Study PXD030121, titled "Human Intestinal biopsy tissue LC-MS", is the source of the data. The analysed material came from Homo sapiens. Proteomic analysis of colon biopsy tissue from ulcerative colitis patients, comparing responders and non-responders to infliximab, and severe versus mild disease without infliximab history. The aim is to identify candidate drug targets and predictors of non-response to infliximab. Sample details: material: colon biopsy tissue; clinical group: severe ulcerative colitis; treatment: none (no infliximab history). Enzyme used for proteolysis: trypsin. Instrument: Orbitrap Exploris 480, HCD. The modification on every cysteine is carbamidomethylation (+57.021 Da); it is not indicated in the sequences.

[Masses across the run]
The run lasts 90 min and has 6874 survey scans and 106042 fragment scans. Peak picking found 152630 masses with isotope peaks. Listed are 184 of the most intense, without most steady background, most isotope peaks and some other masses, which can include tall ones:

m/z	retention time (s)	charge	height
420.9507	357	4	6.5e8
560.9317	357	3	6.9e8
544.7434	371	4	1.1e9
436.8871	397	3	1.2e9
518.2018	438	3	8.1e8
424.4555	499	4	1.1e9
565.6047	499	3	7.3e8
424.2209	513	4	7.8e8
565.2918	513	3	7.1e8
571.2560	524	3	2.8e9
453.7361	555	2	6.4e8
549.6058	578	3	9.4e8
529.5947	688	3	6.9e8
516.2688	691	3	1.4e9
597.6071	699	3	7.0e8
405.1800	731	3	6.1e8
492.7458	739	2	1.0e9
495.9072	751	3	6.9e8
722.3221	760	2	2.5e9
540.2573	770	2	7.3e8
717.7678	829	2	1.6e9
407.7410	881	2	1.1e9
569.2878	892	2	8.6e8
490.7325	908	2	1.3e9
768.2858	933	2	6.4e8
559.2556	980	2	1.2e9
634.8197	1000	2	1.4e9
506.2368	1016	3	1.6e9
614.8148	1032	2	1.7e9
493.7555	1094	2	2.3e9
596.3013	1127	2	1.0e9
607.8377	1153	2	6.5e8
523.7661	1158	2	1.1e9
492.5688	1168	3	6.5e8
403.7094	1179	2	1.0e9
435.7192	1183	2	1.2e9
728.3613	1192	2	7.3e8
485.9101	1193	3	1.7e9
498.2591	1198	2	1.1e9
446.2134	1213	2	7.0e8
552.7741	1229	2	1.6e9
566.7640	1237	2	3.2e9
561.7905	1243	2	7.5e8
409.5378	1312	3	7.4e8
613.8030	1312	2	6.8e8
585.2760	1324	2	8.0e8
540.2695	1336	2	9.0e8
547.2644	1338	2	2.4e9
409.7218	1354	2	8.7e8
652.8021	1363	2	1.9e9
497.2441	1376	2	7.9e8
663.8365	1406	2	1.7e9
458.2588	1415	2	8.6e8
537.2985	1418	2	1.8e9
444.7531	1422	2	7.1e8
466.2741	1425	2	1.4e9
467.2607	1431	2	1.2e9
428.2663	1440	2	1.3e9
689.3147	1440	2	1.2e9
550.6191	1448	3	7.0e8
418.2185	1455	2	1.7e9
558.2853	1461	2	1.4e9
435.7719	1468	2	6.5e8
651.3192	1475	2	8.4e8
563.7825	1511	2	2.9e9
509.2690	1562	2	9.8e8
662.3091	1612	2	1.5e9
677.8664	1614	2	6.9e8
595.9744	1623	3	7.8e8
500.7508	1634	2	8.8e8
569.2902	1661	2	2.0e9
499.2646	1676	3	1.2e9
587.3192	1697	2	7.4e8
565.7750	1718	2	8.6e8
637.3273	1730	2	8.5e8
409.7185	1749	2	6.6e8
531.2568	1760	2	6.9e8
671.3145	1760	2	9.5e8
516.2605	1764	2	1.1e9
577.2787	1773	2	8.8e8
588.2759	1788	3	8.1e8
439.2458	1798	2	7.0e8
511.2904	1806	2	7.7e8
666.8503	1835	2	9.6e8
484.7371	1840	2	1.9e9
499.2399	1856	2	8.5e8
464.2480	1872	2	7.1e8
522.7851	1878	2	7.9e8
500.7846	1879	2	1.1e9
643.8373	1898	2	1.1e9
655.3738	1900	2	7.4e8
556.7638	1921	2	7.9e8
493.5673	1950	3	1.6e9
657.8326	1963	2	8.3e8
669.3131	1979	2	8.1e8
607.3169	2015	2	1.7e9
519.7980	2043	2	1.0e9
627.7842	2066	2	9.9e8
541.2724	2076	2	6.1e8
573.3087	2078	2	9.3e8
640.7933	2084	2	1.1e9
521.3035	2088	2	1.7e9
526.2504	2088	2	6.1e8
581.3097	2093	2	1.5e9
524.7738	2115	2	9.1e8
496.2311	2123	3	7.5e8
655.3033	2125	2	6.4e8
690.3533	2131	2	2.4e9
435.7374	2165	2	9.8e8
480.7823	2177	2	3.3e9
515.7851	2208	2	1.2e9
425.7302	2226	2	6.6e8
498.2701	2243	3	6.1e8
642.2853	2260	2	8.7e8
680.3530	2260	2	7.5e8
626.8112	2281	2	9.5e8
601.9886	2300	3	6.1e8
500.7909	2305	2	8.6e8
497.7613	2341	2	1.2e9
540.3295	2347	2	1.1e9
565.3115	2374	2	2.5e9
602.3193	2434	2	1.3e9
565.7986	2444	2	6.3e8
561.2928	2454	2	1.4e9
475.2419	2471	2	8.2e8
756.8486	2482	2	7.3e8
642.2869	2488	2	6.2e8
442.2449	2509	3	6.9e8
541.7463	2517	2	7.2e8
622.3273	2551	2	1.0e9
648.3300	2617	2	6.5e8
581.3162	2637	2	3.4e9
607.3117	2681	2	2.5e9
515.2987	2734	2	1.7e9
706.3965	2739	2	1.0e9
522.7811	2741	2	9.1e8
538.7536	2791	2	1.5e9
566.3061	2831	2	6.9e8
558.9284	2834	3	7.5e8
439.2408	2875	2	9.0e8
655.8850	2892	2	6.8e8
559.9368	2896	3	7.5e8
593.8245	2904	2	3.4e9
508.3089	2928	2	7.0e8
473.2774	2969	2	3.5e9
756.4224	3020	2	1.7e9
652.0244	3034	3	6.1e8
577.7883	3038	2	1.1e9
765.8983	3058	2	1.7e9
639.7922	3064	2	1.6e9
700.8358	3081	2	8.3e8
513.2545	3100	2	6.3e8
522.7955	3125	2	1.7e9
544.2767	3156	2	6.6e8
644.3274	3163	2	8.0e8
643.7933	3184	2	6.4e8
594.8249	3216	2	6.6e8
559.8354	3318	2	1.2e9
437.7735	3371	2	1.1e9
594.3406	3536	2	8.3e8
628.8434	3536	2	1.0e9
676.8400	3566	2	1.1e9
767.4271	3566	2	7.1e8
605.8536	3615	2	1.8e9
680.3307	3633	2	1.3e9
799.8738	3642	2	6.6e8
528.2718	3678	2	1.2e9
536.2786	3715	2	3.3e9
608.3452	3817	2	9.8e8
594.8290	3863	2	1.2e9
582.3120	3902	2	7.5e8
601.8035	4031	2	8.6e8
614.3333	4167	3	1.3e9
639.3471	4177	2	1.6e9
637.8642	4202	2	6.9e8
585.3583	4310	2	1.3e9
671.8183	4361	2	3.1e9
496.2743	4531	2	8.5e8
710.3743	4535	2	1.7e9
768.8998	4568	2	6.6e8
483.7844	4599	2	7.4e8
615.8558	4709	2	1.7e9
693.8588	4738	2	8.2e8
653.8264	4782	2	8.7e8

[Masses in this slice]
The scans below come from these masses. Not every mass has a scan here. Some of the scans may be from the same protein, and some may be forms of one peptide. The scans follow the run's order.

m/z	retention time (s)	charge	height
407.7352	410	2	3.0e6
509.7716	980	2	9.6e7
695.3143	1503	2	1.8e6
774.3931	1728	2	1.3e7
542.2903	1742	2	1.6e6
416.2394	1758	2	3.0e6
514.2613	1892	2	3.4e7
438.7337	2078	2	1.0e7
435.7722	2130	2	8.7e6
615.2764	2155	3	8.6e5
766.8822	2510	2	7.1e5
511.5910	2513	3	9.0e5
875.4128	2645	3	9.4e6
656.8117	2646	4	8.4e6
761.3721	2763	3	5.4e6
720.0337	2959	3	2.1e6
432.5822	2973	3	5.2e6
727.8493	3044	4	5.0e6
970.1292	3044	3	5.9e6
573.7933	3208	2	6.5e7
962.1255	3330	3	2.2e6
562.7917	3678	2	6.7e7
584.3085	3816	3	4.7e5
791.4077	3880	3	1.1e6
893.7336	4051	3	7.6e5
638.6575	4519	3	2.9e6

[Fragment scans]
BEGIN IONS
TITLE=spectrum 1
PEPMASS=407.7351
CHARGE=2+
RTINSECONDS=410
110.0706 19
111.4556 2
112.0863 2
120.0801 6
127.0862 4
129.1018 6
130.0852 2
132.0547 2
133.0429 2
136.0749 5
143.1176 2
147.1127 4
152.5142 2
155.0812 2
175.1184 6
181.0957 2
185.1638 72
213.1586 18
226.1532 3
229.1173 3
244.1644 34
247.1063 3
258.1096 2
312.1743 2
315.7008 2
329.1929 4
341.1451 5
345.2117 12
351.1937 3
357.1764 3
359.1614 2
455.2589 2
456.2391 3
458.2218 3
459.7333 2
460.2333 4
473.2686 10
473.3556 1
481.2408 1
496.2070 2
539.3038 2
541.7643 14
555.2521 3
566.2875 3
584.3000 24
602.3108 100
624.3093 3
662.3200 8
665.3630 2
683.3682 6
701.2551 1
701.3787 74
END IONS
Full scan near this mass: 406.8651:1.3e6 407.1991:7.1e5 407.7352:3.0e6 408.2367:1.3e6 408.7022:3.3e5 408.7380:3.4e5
Candidates:
1. IVEQTPK (prob. 0.99)
Peak assignments:
129.10 y1-H2O
130.09 y1-NH3
147.11 y1
185.16 a2
213.16 b2
226.15 y2-H2O
229.12 internal-VE
244.16 y2
258.11 internal-EQ
345.21 y3
351.19 y6^2+
357.18 internal-VEQ
455.26 y4-H2O
456.24 y4-NH3
458.22 internal-VEQT
473.27 y4
584.30 y5-H2O
602.31 y5
683.37 y6-H2O
701.38 y6

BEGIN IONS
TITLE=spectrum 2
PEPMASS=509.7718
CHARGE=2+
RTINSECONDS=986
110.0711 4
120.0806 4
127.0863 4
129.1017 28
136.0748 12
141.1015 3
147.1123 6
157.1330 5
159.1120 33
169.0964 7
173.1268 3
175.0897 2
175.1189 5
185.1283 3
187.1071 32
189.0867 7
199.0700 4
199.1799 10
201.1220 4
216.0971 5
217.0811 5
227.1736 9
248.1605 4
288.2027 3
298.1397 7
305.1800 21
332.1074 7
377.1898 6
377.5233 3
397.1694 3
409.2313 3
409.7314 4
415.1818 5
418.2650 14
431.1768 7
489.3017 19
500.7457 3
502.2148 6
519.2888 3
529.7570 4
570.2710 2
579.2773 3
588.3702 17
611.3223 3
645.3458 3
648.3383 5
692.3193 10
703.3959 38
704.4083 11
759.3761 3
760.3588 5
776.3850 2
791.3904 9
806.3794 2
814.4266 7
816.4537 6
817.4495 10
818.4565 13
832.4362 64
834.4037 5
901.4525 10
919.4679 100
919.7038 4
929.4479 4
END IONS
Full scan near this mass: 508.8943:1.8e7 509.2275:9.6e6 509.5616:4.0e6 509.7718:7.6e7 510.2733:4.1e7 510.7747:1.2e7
Candidates:
1. VSEDVAIGTK (prob. 0.99)
Peak assignments:
129.10 y1-H2O
147.11 y1
157.13 internal-AI-CO
159.11 a2
169.10 b2-H2O
185.13 internal-AI
187.11 b2
189.09 internal-SE-CO
199.07 internal-SE-H2O
217.08 internal-SE
248.16 y2
298.14 b3-H2O
305.18 y3
332.11 internal-SED
415.18 internal-EDVA
418.27 y4
431.18 b4
489.30 y5
588.37 y6
703.40 y7
814.43 y8-H2O
832.44 y8
901.45 y9-H2O
919.47 y9

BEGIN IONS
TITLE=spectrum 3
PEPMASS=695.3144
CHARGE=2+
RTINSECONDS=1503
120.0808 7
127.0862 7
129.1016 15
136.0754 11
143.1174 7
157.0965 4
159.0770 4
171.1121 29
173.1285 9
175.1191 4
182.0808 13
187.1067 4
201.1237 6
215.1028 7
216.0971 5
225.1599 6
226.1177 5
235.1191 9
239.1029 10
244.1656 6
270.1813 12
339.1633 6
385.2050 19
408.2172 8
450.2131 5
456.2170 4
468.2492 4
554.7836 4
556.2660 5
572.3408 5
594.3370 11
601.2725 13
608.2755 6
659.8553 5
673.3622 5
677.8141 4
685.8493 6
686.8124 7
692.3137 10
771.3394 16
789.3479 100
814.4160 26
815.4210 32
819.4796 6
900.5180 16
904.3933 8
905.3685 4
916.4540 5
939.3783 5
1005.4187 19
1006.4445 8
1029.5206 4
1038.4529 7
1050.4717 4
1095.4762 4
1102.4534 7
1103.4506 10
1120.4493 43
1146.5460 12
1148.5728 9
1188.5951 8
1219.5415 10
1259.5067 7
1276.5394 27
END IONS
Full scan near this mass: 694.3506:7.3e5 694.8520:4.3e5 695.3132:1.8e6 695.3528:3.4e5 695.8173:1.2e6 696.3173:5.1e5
Candidates:
1. LGVDTDPHTNTGY (prob. 0.99)
Peak assignments:
129.10 internal-GV-CO
136.08 imm. Y
143.12 a2
157.10 internal-GV
159.08 internal-TG
171.11 b2
182.08 y1
187.11 internal-VD-CO
215.10 internal-VD
216.10 internal-TN
235.12 internal-PH
239.10 y2
270.18 b3
385.21 b4
468.25 b5-H2O
601.27 b6
608.28 internal-PHTNTG
686.81 precursor-NH3^2+
771.34 y7-H2O
789.35 y7
904.39 y8
1005.42 y9
1050.47 b10
1102.45 y10-H2O
1120.45 y10
1219.54 y11
1259.51 y12-NH3
1276.54 y12

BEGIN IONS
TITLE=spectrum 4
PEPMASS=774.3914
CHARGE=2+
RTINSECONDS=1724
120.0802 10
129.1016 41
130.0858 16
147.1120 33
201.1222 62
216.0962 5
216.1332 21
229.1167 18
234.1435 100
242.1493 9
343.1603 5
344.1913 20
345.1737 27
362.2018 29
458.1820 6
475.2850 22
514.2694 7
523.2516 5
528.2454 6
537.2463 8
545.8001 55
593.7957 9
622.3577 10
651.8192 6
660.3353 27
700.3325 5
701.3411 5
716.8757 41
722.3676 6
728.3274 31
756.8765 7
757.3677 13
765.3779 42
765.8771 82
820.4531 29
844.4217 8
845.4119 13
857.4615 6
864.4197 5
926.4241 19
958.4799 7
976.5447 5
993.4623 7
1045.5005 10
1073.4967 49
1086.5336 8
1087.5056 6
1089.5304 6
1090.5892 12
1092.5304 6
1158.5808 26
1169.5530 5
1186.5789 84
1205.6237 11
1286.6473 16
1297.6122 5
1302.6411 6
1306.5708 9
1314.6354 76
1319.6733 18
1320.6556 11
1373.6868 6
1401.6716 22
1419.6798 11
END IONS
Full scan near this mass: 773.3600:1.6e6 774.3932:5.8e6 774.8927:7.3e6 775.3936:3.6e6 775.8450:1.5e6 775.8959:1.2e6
Candidates:
1. DINDNRPTFLQSK (prob. 0.99)
Peak assignments:
120.08 imm. F
129.10 y1-H2O
130.09 y1-NH3
147.11 y1
201.12 a2
216.10 internal-QS
216.13 y2-H2O
229.12 b2
234.14 y2
242.15 internal-LQ
343.16 b3
344.19 y3-H2O
345.17 y3-NH3
362.20 y3
458.18 b4
475.29 y4
528.25 b9-H2O^2+
537.25 b9^2+
545.80 y9^2+
593.80 b10^2+
622.36 y5
651.82 y11-NH3^2+
660.34 y11^2+
700.33 a6
701.34 b12^2+
716.88 y12^2+
728.33 b6
765.38 precursor-H2O^2+
765.88 precursor-NH3^2+
820.45 y7
926.42 b8
976.54 y8
1045.50 a9
1073.50 b9
1090.59 y9
1158.58 a10
1169.55 b10-NH3
1186.58 b10
1205.62 y10
1286.65 a11
1297.61 b11-NH3
1302.64 y11-NH3
1314.64 b11
1319.67 y11
1401.67 b12

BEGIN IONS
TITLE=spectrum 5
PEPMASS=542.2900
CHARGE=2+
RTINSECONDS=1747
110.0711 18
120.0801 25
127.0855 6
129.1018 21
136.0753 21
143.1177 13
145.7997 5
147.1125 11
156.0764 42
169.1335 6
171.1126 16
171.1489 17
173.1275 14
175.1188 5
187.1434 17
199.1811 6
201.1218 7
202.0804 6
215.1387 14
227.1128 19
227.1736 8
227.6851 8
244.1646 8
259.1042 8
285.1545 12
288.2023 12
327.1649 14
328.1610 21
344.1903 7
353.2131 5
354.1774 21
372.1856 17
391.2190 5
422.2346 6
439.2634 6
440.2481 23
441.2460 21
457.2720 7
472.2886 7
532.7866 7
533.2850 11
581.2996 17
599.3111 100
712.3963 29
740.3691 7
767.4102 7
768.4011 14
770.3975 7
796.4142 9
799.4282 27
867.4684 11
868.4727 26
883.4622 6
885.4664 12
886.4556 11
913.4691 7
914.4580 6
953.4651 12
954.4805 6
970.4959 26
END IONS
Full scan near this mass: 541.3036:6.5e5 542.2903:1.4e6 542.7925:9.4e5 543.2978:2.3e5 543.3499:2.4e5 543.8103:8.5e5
Candidates:
1. LGNSIGTLTAH (prob. 0.99)
Peak assignments:
110.07 imm. H
143.12 a2
156.08 y1
171.11 b2
173.13 internal-SI-CO
187.14 internal-TL-CO
201.12 internal-SI
202.08 internal-NS
215.14 internal-TL
227.11 y2
259.10 internal-GNS
285.15 b3
328.16 y3
344.19 a4
354.18 b4-H2O
372.19 b4
441.25 y4
533.29 precursor-H2O^2+
581.30 y6-H2O
599.31 y6
712.40 y7
799.43 y8
913.47 y9
953.47 y10-NH3
970.50 y10

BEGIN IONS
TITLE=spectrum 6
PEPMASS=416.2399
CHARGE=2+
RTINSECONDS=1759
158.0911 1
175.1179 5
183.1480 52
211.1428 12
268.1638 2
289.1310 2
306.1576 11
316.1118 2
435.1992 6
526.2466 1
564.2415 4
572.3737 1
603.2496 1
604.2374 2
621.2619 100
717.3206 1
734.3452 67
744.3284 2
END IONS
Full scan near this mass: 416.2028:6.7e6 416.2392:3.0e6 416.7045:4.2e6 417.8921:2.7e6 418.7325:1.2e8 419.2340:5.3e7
Candidates:
1. AGMLQLAK (prob. 0.60)
2. another sequence or form (prob. 0.40)
Peak assignments:
572.37 y5

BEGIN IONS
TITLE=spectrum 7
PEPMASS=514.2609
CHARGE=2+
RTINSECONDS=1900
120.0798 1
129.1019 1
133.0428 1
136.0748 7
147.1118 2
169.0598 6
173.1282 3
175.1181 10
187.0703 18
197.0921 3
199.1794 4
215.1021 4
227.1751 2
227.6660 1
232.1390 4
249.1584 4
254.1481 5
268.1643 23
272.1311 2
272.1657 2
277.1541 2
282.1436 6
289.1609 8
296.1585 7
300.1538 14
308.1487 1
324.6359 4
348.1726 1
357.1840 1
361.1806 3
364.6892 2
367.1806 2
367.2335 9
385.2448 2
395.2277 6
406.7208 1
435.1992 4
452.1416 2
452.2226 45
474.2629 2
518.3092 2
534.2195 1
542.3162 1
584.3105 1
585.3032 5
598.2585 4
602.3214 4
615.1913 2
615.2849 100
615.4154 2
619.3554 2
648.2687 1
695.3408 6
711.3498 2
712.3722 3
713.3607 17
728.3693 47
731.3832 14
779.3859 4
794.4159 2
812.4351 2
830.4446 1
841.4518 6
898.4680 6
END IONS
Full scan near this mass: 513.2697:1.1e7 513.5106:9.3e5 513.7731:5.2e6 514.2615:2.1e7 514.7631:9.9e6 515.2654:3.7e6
Candidates:
1. EGLLYYNR (prob. 0.99)
Peak assignments:
136.07 imm. Y
169.06 b2-H2O
175.12 y1
187.07 b2
199.18 internal-LL-CO
227.18 internal-LL
249.16 internal-LY-CO
272.13 y2-NH3
277.15 internal-LY
282.14 b3-H2O
289.16 y2
300.15 b3
308.15 y4^2+
364.69 y5^2+
395.23 b4-H2O
435.20 y3-NH3
452.22 y3
598.26 y4-NH3
615.28 y4
728.37 y5
841.45 y6
898.47 y7

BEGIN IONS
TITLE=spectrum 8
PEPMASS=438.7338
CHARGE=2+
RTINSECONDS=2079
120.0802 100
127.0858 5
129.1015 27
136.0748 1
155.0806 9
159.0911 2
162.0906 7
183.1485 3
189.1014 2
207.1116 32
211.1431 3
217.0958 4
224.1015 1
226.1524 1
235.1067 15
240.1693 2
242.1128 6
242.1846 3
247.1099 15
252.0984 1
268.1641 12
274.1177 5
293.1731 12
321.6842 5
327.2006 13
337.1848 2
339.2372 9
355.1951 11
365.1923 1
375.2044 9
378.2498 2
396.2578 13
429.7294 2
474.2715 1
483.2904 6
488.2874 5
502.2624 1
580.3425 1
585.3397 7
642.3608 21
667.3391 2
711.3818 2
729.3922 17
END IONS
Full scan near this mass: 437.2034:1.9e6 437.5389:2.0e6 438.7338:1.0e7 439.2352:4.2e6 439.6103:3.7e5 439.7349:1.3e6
Candidates:
1. FSGPLKPM (prob. 0.99)
Peak assignments:
120.08 imm. F
127.09 internal-GP-CO
155.08 internal-GP
183.15 internal-PL-CO
207.11 a2
211.14 internal-PL
217.10 b2-H2O
224.10 internal-SGP-H2O
226.15 internal-KP
235.11 b2
242.11 internal-SGP
242.18 internal-LK
247.11 y2
268.16 internal-GPL
274.12 b3-H2O
293.17 y5^2+
321.68 y6^2+
339.24 internal-PLK
355.20 internal-SGPL
375.20 y3
396.26 internal-GPLK
429.73 precursor-H2O^2+
474.27 a5
488.29 y4
502.26 b5
585.34 y5
642.36 y6
711.38 y7-H2O
729.39 y7

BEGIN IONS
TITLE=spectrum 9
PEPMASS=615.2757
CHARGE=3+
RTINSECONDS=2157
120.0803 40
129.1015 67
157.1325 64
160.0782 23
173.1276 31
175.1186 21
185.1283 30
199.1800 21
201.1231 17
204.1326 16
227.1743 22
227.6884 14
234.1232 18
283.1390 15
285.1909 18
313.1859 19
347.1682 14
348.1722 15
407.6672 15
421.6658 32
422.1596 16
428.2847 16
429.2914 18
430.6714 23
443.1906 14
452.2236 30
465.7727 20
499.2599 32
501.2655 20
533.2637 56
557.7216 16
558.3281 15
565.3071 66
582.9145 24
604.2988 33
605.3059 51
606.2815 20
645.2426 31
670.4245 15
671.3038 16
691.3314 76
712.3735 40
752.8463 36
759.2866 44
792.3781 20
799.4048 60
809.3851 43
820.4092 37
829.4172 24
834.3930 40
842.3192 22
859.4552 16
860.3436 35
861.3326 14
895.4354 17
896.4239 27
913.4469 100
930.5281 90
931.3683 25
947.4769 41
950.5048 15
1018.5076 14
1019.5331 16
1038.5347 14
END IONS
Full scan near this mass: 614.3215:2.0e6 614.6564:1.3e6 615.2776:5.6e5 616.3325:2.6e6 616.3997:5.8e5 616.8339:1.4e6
Candidates:
1. DRDEENTANSFLNYR (prob. 0.99)
Peak assignments:
120.08 imm. F
175.12 y1
421.67 b7-H2O^2+
422.16 b7-NH3^2+
430.67 b7^2+
452.22 y3
557.72 b10-H2O^2+
565.31 y4
645.24 b5
712.37 y5
759.29 b6
799.40 y6
842.32 b7-H2O
895.44 y7-H2O
896.42 y7-NH3
913.45 y7
931.37 b8

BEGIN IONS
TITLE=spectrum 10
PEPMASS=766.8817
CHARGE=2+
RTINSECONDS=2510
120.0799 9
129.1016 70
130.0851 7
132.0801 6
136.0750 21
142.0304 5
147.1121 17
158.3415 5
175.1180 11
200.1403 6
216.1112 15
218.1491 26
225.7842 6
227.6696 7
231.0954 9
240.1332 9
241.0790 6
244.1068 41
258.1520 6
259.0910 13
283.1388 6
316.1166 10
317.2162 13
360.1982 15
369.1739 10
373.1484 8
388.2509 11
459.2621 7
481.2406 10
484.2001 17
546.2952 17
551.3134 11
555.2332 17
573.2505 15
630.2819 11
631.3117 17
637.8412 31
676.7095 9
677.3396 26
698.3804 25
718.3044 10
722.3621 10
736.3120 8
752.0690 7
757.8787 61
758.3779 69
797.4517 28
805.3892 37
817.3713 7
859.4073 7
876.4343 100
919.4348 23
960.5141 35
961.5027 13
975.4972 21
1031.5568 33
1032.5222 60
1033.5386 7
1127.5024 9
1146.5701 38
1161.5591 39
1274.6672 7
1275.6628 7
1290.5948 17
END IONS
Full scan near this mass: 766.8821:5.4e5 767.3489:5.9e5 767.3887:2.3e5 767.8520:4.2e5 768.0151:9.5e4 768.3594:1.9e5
Candidates:
1. EEKDAYVFYAVAK (prob. 0.99)
Peak assignments:
120.08 imm. F
129.10 y1-H2O
130.09 y1-NH3
136.08 imm. Y
147.11 y1
200.14 y2-H2O
218.15 y2
231.10 a2
241.08 b2-H2O
259.09 b2
317.22 y3
369.17 b3-H2O
388.25 y4
481.24 internal-AYVF
484.20 b4-H2O
551.31 y5
555.23 b5-H2O
573.25 b5
637.84 y11^2+
698.38 y6
718.30 b6-H2O
736.31 b6
757.88 precursor-H2O^2+
758.38 precursor-NH3^2+
797.45 y7
817.37 b7-H2O
960.51 y8
1031.56 y9
1127.50 b9-H2O
1146.57 y10
1274.67 y11
1275.66 y11 13C
Probable second peptide in the scan: GWEEGVAQMSVGQR (2+), giving y1 175.12, b2 244.11, y3 360.20, b3 373.15, y4 459.26, y5 546.30, y6 677.34, y7 805.39, y8 876.43, y9 975.50, y10 1032.52, y11 1161.56

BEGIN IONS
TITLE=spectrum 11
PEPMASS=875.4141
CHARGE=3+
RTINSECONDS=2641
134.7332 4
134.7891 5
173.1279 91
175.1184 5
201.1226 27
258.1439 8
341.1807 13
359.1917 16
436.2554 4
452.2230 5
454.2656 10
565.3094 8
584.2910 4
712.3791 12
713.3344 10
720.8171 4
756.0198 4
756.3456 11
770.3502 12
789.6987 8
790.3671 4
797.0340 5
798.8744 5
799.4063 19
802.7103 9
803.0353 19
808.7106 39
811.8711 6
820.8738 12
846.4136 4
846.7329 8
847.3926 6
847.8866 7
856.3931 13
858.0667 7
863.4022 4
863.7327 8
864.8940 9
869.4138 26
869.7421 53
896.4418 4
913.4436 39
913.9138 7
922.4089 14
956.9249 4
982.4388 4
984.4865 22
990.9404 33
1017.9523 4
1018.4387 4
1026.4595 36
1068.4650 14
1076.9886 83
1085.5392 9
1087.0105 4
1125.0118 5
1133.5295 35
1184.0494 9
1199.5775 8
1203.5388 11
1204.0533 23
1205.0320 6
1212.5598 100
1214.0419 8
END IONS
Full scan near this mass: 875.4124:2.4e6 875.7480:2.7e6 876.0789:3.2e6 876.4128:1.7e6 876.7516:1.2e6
Against scan 9, the neutral mass is about 780.42 Da heavier. The peaks in common include scan 9's y1, y3, y4, y5, y6 and y7. Shifted by that mass, divided by the ion's charge: that scan's b7^2+ to 820.87 (b15^2+ here).
Candidates:
1. SIGTLTAHDRDEENTANSFLNYR (prob. 0.99)
Peak assignments:
173.13 a2
175.12 y1
201.12 b2
258.14 b3
341.18 b4-H2O
359.19 b4
452.22 y3
454.27 b5-H2O
565.31 y4
584.29 b11^2+
712.38 y5
713.33 b13^2+
720.82 y12-NH3^2+
770.35 b14^2+
789.70 y20^3+
799.41 y6
808.71 y21^3+
811.87 b15-H2O^2+
820.87 b15^2+
847.39 b16-H2O^2+
847.89 b16-NH3^2+
856.39 b16^2+
864.89 y14^2+
869.41 precursor-H2O^3+
869.74 precursor-NH3^3+
896.44 b9
913.44 y7
922.41 y15^2+
956.92 b18^2+
982.44 y16-NH3^2+
984.49 y8
990.94 y16^2+
1017.95 y17-NH3^2+
1026.46 y17^2+
1068.47 y18-NH3^2+
1076.99 y18^2+
1085.54 y9
1087.01 b20^2+
1125.01 y19-NH3^2+
1133.53 y19^2+
1184.05 y20^2+
1199.58 y10
1203.54 y21-H2O^2+
1204.05 y21-NH3^2+
1212.56 y21^2+

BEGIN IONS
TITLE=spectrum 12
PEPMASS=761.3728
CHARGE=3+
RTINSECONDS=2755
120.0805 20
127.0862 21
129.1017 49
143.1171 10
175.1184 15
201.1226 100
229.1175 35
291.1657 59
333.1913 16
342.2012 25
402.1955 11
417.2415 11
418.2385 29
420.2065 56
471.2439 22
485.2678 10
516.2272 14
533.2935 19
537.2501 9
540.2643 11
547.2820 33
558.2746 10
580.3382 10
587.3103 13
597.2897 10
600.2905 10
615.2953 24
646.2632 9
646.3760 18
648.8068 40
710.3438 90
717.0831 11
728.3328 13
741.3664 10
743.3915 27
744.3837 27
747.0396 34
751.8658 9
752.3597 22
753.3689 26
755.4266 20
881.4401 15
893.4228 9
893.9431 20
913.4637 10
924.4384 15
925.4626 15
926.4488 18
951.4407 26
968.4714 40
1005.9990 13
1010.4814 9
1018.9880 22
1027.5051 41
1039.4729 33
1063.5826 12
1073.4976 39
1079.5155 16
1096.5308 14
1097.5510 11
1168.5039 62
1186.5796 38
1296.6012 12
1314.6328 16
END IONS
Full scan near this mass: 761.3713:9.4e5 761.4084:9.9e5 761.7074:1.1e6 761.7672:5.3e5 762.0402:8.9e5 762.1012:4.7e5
Against scan 4, this peptide measures about 734.33 Da heavier. Recurring here: scan 4's b2, b6, b9, b9^2+, b10 and b11. Moved by the same mass, divided by the ion's charge: that scan's y1 to 881.44 (y7 here), y2 to 968.47 (y8 here), y3 to 1096.53 (y9 here), y11^2+ to 1027.51 (y17^2+ here).
Candidates:
1. DINDNRPTFLQSK[Carbamyl]YEGSVR (prob. 0.90)
Peak assignments:
120.08 imm. F
175.12 y1
201.12 a2
229.12 b2
418.24 y4
537.25 b9^2+
540.26 y9-NH3^2+
547.28 y5
710.34 y6
728.33 b6
881.44 y7
924.44 b15-NH3^2+
951.44 y8-NH3
968.47 y8
1018.99 y17-NH3^2+
1027.51 y17^2+
1073.50 b9
1079.52 y9-NH3
1096.53 y9
1186.58 b10
1314.63 b11

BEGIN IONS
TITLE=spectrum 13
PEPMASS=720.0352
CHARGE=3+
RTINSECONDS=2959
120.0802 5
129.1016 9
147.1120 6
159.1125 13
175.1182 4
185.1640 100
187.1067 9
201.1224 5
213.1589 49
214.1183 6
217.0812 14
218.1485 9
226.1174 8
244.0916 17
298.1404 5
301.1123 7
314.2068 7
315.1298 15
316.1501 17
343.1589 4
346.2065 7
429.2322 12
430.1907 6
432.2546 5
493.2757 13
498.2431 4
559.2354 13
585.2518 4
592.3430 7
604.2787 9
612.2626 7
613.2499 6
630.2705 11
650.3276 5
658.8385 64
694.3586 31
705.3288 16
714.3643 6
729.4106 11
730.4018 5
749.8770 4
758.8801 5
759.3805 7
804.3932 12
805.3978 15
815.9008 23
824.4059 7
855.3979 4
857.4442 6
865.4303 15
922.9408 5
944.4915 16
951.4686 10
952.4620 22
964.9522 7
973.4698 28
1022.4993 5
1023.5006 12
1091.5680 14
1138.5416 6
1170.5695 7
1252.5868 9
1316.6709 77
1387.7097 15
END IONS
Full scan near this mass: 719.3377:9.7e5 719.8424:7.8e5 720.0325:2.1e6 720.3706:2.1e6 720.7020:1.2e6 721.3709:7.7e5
Candidates:
1. IVTDVNEAPQFSQHVFQAK (prob. 0.99)
Peak assignments:
120.08 imm. F
129.10 y1-H2O
147.11 y1
185.16 a2
201.12 y2-NH3
213.16 b2
214.12 internal-VN
217.08 internal-TD
218.15 y2
226.12 internal-PQ
244.09 internal-NE
298.14 internal-EAP
314.21 b3
315.13 internal-NEA
316.15 internal-VTD
343.16 internal-VNE
346.21 y3
429.23 b4
430.19 internal-TDVN
493.28 y4
592.34 y5
650.33 y11-NH3^2+
658.84 y11^2+
694.36 y12^2+
714.36 precursor-NH3^3+
729.41 y6
749.88 y13-H2O^2+
758.88 y13^2+
759.38 y13^2+ 13C
815.90 y14^2+
824.41 b8-H2O
865.43 y15^2+
922.94 y16^2+
944.49 y8
964.95 y17-NH3^2+
973.47 y17^2+
1091.57 y9
1316.67 y11
1387.71 y12

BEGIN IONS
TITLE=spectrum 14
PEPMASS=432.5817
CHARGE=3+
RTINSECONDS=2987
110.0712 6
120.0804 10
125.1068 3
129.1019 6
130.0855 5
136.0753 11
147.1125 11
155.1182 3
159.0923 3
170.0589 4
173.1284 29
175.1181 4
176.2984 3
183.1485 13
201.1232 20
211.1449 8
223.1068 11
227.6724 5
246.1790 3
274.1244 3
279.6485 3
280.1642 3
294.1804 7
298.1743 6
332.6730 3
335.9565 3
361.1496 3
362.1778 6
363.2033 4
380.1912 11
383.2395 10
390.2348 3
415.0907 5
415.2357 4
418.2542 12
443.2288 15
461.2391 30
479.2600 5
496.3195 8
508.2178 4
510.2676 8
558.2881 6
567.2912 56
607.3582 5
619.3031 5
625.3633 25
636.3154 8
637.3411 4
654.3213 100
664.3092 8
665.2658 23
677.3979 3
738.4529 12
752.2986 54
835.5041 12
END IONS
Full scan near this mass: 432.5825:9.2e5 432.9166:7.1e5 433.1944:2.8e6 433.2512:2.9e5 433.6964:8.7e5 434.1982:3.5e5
Candidates:
1. PLSYPLEIHVK (prob. 0.99)
Peak assignments:
110.07 imm. H
129.10 y1-H2O
130.09 y1-NH3
136.08 imm. Y
147.11 y1
183.15 a2
211.14 b2
246.18 y2
280.16 b3-H2O
298.17 b3
380.19 internal-EIH
383.24 y3
418.25 y7^2+
443.23 b4-H2O
461.24 b4
479.26 internal-EIHV
496.32 y4
558.29 b5
607.36 y5-H2O
625.36 y5
738.45 y6
835.50 y7

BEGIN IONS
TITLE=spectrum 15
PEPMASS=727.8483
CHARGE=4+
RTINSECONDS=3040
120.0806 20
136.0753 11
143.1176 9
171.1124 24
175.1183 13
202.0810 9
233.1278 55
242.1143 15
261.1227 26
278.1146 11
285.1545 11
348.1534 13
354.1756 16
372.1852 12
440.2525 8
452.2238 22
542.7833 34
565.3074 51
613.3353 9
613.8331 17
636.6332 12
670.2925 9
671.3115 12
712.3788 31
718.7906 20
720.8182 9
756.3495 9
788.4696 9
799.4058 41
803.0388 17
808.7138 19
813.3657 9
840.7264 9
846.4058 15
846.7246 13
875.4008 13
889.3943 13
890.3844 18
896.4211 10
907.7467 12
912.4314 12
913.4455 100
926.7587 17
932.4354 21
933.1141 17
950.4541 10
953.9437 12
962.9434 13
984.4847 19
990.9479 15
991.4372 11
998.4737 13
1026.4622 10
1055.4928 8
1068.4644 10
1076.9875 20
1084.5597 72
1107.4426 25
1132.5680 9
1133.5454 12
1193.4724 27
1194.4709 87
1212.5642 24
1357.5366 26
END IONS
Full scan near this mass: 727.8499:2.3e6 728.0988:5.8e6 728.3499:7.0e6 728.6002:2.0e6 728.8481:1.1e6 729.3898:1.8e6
Compared with scan 11, the neutral mass is about 284.14 Da heavier. Shared peaks include scan 11's y7, y8, y16^2+, y17^2+, y18^2+, y19^2+, y21^2+ and y21^3+. Shifted by that mass, divided by the ion's charge: scan 11's b14^2+ to 912.43 (b17^2+ here), b15^2+ to 962.94 (b18^2+ here), b16^2+ to 998.47 (b19^2+ here).
Candidates:
1. LGNSIGTLTAHDRDEENTANSFLNYR (prob. 0.99)
Peak assignments:
120.08 imm. F
136.08 imm. Y
143.12 a2
171.11 b2
175.12 y1
202.08 internal-NS
278.11 internal-NY
285.15 b3
354.18 b4-H2O
372.19 b4
452.22 y3
565.31 y4
712.38 y5
720.82 y12-NH3^2+
799.41 y6
808.71 y21^3+
846.41 y22^3+
875.40 y23^3+
896.42 y7-NH3
912.43 b17^2+
913.45 y7
932.44 y25^3+
953.94 b18-H2O^2+
962.94 b18^2+
984.48 y8
990.95 y16^2+
998.47 b19^2+
1026.46 y17^2+
1055.49 b20^2+
1068.46 y18-NH3^2+
1076.99 y18^2+
1133.55 y19^2+
1212.56 y21^2+

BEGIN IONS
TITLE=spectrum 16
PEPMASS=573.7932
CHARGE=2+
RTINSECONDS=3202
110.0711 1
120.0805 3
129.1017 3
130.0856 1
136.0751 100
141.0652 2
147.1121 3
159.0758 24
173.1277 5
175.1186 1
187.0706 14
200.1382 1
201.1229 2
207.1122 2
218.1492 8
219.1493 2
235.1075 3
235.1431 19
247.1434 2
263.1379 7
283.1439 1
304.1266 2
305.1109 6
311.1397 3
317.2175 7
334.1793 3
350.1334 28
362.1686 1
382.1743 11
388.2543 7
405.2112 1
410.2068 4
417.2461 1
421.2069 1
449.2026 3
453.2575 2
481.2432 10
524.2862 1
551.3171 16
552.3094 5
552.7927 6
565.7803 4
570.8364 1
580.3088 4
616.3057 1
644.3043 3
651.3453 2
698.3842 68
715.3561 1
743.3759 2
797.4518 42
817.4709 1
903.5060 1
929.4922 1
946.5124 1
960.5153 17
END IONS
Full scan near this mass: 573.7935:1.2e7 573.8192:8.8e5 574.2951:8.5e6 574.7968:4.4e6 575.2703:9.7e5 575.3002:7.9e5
Compared with scan 10, this peptide measures about 386.18 Da lighter. Recurring here: that scan's y1, y2, y3, y4, y5, y6, y7 and y8. Shifted by that mass: that scan's b5 to 187.07 (b2 here), b6 to 350.13 (b3 here).
Candidates:
1. DAYVFYAVAK (prob. 0.99)
Peak assignments:
120.08 imm. F
129.10 y1-H2O
130.09 y1-NH3
136.08 imm. Y
147.11 y1
159.08 a2
187.07 b2
200.14 y2-H2O
201.12 y2-NH3
207.11 internal-AY-CO
218.15 y2
219.15 internal-VF-CO
235.11 internal-AY
235.14 internal-YV-CO
247.14 internal-VF
263.14 internal-YV
283.14 internal-FY-CO
311.14 internal-FY
317.22 y3
350.13 b3
382.17 internal-FYA
388.25 y4
405.21 internal-YAVA
410.21 internal-YVF
421.21 a4
449.20 b4
481.24 internal-AYVF
551.32 y5
698.38 y6
797.45 y7
960.52 y8

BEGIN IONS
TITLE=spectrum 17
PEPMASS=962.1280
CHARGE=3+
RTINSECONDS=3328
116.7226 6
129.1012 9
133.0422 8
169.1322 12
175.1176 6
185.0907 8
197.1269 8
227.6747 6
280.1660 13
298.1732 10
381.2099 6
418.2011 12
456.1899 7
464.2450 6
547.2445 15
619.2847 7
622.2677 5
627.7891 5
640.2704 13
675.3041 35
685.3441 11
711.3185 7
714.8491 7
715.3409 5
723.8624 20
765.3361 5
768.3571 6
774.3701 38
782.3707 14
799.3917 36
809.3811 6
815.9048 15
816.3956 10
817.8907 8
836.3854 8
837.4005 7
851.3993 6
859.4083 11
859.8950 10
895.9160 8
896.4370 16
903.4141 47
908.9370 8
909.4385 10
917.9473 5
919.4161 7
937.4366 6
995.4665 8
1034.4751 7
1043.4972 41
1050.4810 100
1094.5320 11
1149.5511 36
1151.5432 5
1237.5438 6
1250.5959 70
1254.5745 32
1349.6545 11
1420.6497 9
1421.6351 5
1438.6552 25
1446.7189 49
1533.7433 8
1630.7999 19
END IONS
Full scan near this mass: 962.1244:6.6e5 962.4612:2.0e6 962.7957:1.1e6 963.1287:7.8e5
Candidates:
1. VKDINDNPPTCPSPVTVFEVQENER (prob. 0.99)
Peak assignments:
133.04 imm. C(cam)
169.13 internal-PV-CO
175.12 y1
185.09 internal-PS
197.13 internal-PV
280.17 internal-PVT-H2O
298.17 internal-PVT
381.21 internal-PSPV
418.20 y3
456.19 internal-PPTC
547.24 y4
619.28 b11-NH3^2+
627.79 b11^2+
640.27 internal-PPTCPS
675.30 y5
685.34 b6
711.32 b13-NH3^2+
714.85 y12-H2O^2+
715.34 y12-NH3^2+
723.86 y12^2+
768.36 b14^2+
774.37 y6
782.37 b7-NH3
799.39 b7
809.38 b15-NH3^2+
815.90 y14^2+
817.89 b15^2+
859.41 b16-H2O^2+
859.90 b16-NH3^2+
895.92 y15^2+
896.44 b8
903.41 y7
908.94 b17-H2O^2+
909.44 b17-NH3^2+
917.95 b17^2+
937.44 y16-H2O^2+
1034.48 y18-H2O^2+
1043.50 y18^2+
1050.48 y8
1094.53 b10
1149.55 y9
1237.54 b11-NH3
1250.60 y10
1254.57 b11
1349.65 y11
1420.65 b13-H2O
1421.64 b13-NH3
1438.66 b13
1446.72 y12
1533.74 y13
1630.80 y14

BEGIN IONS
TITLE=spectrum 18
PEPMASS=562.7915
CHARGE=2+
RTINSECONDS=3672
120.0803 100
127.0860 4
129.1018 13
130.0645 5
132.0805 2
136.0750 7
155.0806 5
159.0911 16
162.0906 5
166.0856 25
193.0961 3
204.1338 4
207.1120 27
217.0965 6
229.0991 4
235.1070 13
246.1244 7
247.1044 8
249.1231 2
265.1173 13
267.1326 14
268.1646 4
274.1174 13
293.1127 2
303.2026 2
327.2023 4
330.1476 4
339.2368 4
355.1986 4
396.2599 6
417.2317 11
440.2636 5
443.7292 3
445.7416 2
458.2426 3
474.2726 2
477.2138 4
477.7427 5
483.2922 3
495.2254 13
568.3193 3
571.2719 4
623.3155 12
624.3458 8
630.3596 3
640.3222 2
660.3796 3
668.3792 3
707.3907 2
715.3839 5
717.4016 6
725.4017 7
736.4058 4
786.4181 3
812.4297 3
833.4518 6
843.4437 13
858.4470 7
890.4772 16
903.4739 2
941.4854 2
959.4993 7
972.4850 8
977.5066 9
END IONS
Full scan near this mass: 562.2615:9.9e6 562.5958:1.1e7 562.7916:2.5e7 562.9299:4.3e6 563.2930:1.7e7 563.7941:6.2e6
Against scan 8, the neutral mass is about 248.12 Da heavier. The peaks in common include scan 8's b2. Shifted by that mass, divided by the ion's charge: scan 8's y2 to 495.23 (y4 here), y3 to 623.32 (y5 here), y4 to 736.41 (y6 here), y5 to 833.45 (y7 here), y5^2+ to 417.23 (y7^2+ here).
Candidates:
1. FSGPLKPMTF (prob. 0.99)
Peak assignments:
120.08 imm. F
127.09 internal-GP-CO
155.08 internal-GP
166.09 y1
207.11 a2
217.10 b2-H2O
229.10 internal-PM
235.11 b2
249.12 y2-H2O
267.13 y2
268.16 internal-GPL
274.12 b3-H2O
330.15 internal-PMT
339.24 internal-PLK
355.20 internal-SGPL
396.26 internal-GPLK
417.23 y7^2+
445.74 y8^2+
458.24 internal-KPMT
477.21 y4-H2O
495.23 y4
623.32 y5
630.36 b6
668.38 internal-PLKPMT
736.41 y6
833.45 y7
858.45 b8
890.48 y8
941.49 b9-H2O
959.50 b9
977.51 y9

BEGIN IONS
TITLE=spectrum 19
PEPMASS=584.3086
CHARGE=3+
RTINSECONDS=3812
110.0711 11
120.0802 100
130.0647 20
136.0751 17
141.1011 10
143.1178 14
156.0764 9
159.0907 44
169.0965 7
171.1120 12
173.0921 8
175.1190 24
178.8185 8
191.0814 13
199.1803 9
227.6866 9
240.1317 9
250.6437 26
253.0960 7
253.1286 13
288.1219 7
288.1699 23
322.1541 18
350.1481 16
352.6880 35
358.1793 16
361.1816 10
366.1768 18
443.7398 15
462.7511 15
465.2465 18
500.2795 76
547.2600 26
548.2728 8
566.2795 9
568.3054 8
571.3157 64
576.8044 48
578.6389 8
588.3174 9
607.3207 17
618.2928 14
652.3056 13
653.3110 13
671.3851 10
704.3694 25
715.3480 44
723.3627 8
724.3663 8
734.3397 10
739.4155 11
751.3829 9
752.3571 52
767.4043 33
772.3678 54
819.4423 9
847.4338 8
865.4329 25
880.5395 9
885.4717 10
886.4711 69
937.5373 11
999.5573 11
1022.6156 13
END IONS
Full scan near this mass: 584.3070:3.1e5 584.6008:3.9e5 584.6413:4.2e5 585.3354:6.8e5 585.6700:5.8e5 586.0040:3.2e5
Candidates:
1. IDHVTGEIFS[Dehydrated]VAPLDR (prob. 0.85)
2. another sequence or form (prob. 0.15)
Peak assignments:
110.07 imm. H
120.08 imm. F
141.10 internal-S[Dehydrated]V-CO
143.12 internal-VA-CO
169.10 internal-S[Dehydrated]V
171.11 internal-VA
175.12 y1
240.13 internal-S[Dehydrated]VA
250.64 y4^2+
366.18 b3
443.74 y8^2+
465.25 b4
500.28 y4
548.27 b5-H2O
566.28 b5
571.32 y5
578.64 precursor-NH3^3+
734.34 b7-H2O
739.42 y7
752.36 b7
847.43 b8-H2O
865.43 b8
886.47 y8
999.56 y9

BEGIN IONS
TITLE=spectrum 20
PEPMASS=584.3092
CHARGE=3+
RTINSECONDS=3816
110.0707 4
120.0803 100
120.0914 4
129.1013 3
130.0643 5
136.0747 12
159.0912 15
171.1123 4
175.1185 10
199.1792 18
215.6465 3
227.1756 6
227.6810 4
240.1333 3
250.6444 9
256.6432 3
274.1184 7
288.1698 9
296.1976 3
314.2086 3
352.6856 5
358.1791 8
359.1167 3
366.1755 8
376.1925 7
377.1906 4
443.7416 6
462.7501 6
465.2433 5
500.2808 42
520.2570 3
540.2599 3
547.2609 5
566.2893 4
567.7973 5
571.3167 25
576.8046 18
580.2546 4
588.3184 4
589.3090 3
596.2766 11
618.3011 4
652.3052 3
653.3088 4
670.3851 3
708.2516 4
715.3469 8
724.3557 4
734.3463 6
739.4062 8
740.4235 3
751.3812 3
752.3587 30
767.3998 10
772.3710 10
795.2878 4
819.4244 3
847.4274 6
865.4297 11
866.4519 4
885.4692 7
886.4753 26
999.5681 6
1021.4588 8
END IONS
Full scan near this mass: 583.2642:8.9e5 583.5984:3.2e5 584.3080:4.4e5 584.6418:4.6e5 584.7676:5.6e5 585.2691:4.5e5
Same precursor as scan 19 and at about the same time. Shared peaks include scan 19's b8, y1, y4, y4^2+, y5, y7, y8 and y8^2+.
Candidates:
1. IDHVTGEIFS[Dehydrated]VAPLDR (prob. 0.90)
Peak assignments:
110.07 imm. H
120.08 imm. F
171.11 internal-VA
175.12 y1
240.13 internal-S[Dehydrated]VA
250.64 y4^2+
366.18 b3
443.74 y8^2+
465.24 b4
500.28 y4
566.29 b5
571.32 y5
670.39 y6
724.36 a7
734.35 b7-H2O
739.41 y7
752.36 b7
847.43 b8-H2O
865.43 b8
886.48 y8

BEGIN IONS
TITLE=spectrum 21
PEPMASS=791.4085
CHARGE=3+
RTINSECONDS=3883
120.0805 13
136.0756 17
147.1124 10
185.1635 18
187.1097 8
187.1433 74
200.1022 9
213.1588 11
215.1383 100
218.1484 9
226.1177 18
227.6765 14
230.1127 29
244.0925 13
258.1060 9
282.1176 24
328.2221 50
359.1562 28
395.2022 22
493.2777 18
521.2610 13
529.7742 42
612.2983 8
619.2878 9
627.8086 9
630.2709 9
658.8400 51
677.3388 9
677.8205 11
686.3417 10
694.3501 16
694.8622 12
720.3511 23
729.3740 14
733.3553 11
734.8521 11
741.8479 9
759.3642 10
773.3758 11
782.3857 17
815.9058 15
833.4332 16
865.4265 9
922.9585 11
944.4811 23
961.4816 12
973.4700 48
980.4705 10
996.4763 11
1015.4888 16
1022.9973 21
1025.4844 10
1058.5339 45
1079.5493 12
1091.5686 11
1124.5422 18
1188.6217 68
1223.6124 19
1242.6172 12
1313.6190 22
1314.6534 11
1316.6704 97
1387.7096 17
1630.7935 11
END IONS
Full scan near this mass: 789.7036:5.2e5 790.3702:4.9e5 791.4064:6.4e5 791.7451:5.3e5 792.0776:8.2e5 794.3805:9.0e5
Compared with scan 13, this peptide measures about 214.12 Da heavier. Shared peaks include that scan's y11, y11^2+, y12, y12^2+, y14^2+, y15^2+, y16^2+ and y17^2+.
Candidates:
1. TLIVTDVNEAPQFSQHVFQAK (prob. 0.99)
Peak assignments:
120.08 imm. F
147.11 y1
185.16 internal-IV-CO
187.14 a2
200.10 internal-QA
213.16 internal-IV
215.14 b2
218.15 y2
226.12 internal-PQ
244.09 internal-NE
328.22 b3
493.28 y4
658.84 y11^2+
694.35 y12^2+
815.91 y14^2+
865.43 y15^2+
922.96 y16^2+
944.48 y8
973.47 y17^2+
1023.00 y18^2+
1079.55 y19^2+
1091.57 y9
1316.67 y11
1387.71 y12
1630.79 y14

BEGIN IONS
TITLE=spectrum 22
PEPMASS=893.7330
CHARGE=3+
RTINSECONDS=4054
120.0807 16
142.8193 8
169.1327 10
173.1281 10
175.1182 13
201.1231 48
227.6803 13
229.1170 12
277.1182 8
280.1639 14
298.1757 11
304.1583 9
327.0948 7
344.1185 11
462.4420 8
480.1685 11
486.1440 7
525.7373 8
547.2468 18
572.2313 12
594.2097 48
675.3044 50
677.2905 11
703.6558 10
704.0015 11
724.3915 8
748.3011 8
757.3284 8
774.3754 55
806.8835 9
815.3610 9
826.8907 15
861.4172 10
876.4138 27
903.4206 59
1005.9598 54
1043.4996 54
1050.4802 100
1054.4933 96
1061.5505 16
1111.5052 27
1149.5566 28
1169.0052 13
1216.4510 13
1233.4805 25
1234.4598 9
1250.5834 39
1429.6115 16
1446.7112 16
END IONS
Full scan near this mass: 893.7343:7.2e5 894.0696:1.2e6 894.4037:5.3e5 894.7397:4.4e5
Candidates: not identified

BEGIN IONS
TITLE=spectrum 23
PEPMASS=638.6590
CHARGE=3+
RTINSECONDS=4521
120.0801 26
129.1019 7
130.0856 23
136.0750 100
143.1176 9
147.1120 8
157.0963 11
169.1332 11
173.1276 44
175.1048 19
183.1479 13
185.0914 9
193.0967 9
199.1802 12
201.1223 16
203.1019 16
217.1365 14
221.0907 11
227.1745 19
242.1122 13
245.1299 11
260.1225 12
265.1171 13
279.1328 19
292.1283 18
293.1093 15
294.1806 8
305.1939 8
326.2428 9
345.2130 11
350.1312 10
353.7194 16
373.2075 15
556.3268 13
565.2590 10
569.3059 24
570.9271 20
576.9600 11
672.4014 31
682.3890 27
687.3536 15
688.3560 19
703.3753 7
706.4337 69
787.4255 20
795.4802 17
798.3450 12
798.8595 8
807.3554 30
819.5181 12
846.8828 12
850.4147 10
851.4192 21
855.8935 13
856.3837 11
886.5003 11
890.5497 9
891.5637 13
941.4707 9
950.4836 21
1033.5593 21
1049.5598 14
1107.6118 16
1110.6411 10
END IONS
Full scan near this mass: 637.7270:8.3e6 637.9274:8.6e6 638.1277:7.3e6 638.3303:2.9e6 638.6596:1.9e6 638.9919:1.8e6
Candidates:
1. SIYEGQEPSQIIFQFK (prob. 0.90)
Peak assignments:
120.08 imm. F
129.10 y1-H2O
130.09 y1-NH3
136.08 imm. Y
147.11 y1
173.13 a2
201.12 b2
294.18 y2
350.13 internal-YEG
569.31 y4
682.39 y5
795.48 y6
807.36 b7
1107.61 y9

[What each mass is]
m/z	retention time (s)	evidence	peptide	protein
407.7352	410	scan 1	IVEQTPK	CDH17
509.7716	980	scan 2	VSEDVAIGTK	CDH17
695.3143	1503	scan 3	LGVDTDPHTNTGY	CDH17
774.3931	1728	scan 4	DINDNRPTFLQSK	CDH17
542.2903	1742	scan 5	LGNSIGTLTAH	CDH17
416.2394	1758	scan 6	AGMLQLAK (uncertain)	CDH17, if the peptide is right
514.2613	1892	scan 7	EGLLYYNR	CDH17
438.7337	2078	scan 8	FSGPLKPM	CDH17
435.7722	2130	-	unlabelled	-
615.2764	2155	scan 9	DRDEENTANSFLNYR	CDH17
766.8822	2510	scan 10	EEKDAYVFYAVAK	CDH17
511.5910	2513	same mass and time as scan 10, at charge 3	EEKDAYVFYAVAK	CDH17
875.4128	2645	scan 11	SIGTLTAHDRDEENTANSFLNYR	CDH17
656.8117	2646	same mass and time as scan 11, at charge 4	SIGTLTAHDRDEENTANSFLNYR	CDH17
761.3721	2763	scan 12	DINDNRPTFLQSK[Carbamyl]YEGSVR	CDH17
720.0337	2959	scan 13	IVTDVNEAPQFSQHVFQAK	CDH17
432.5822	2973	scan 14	PLSYPLEIHVK	CDH17
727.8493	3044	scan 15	LGNSIGTLTAHDRDEENTANSFLNYR	CDH17
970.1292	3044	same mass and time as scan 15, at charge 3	LGNSIGTLTAHDRDEENTANSFLNYR	CDH17
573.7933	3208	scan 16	DAYVFYAVAK	CDH17
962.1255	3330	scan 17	VKDINDNPPTCPSPVTVFEVQENER	CDH17
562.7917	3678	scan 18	FSGPLKPMTF	CDH17
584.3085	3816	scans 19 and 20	IDHVTGEIFS[Dehydrated]VAPLDR	CDH17
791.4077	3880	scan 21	TLIVTDVNEAPQFSQHVFQAK	CDH17
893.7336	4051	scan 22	unlabelled	-
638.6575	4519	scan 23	SIYEGQEPSQIIFQFK	CDH17

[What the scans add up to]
- Scans 1, 2, 3, 4, 5, 7, 8, 9, 10, 11, 12, 13, 14, 15, 16, 17, 18, 19, 20, 21 and 23: 20 peptides of Cadherin-17 (CDH17, Q12864). These scans cover residues 27-52, 75-82, 118-136, 301-313, 319-387, 500-512, 554-584 and 612-627 of its 832 residues. Scan 6 may belong here too.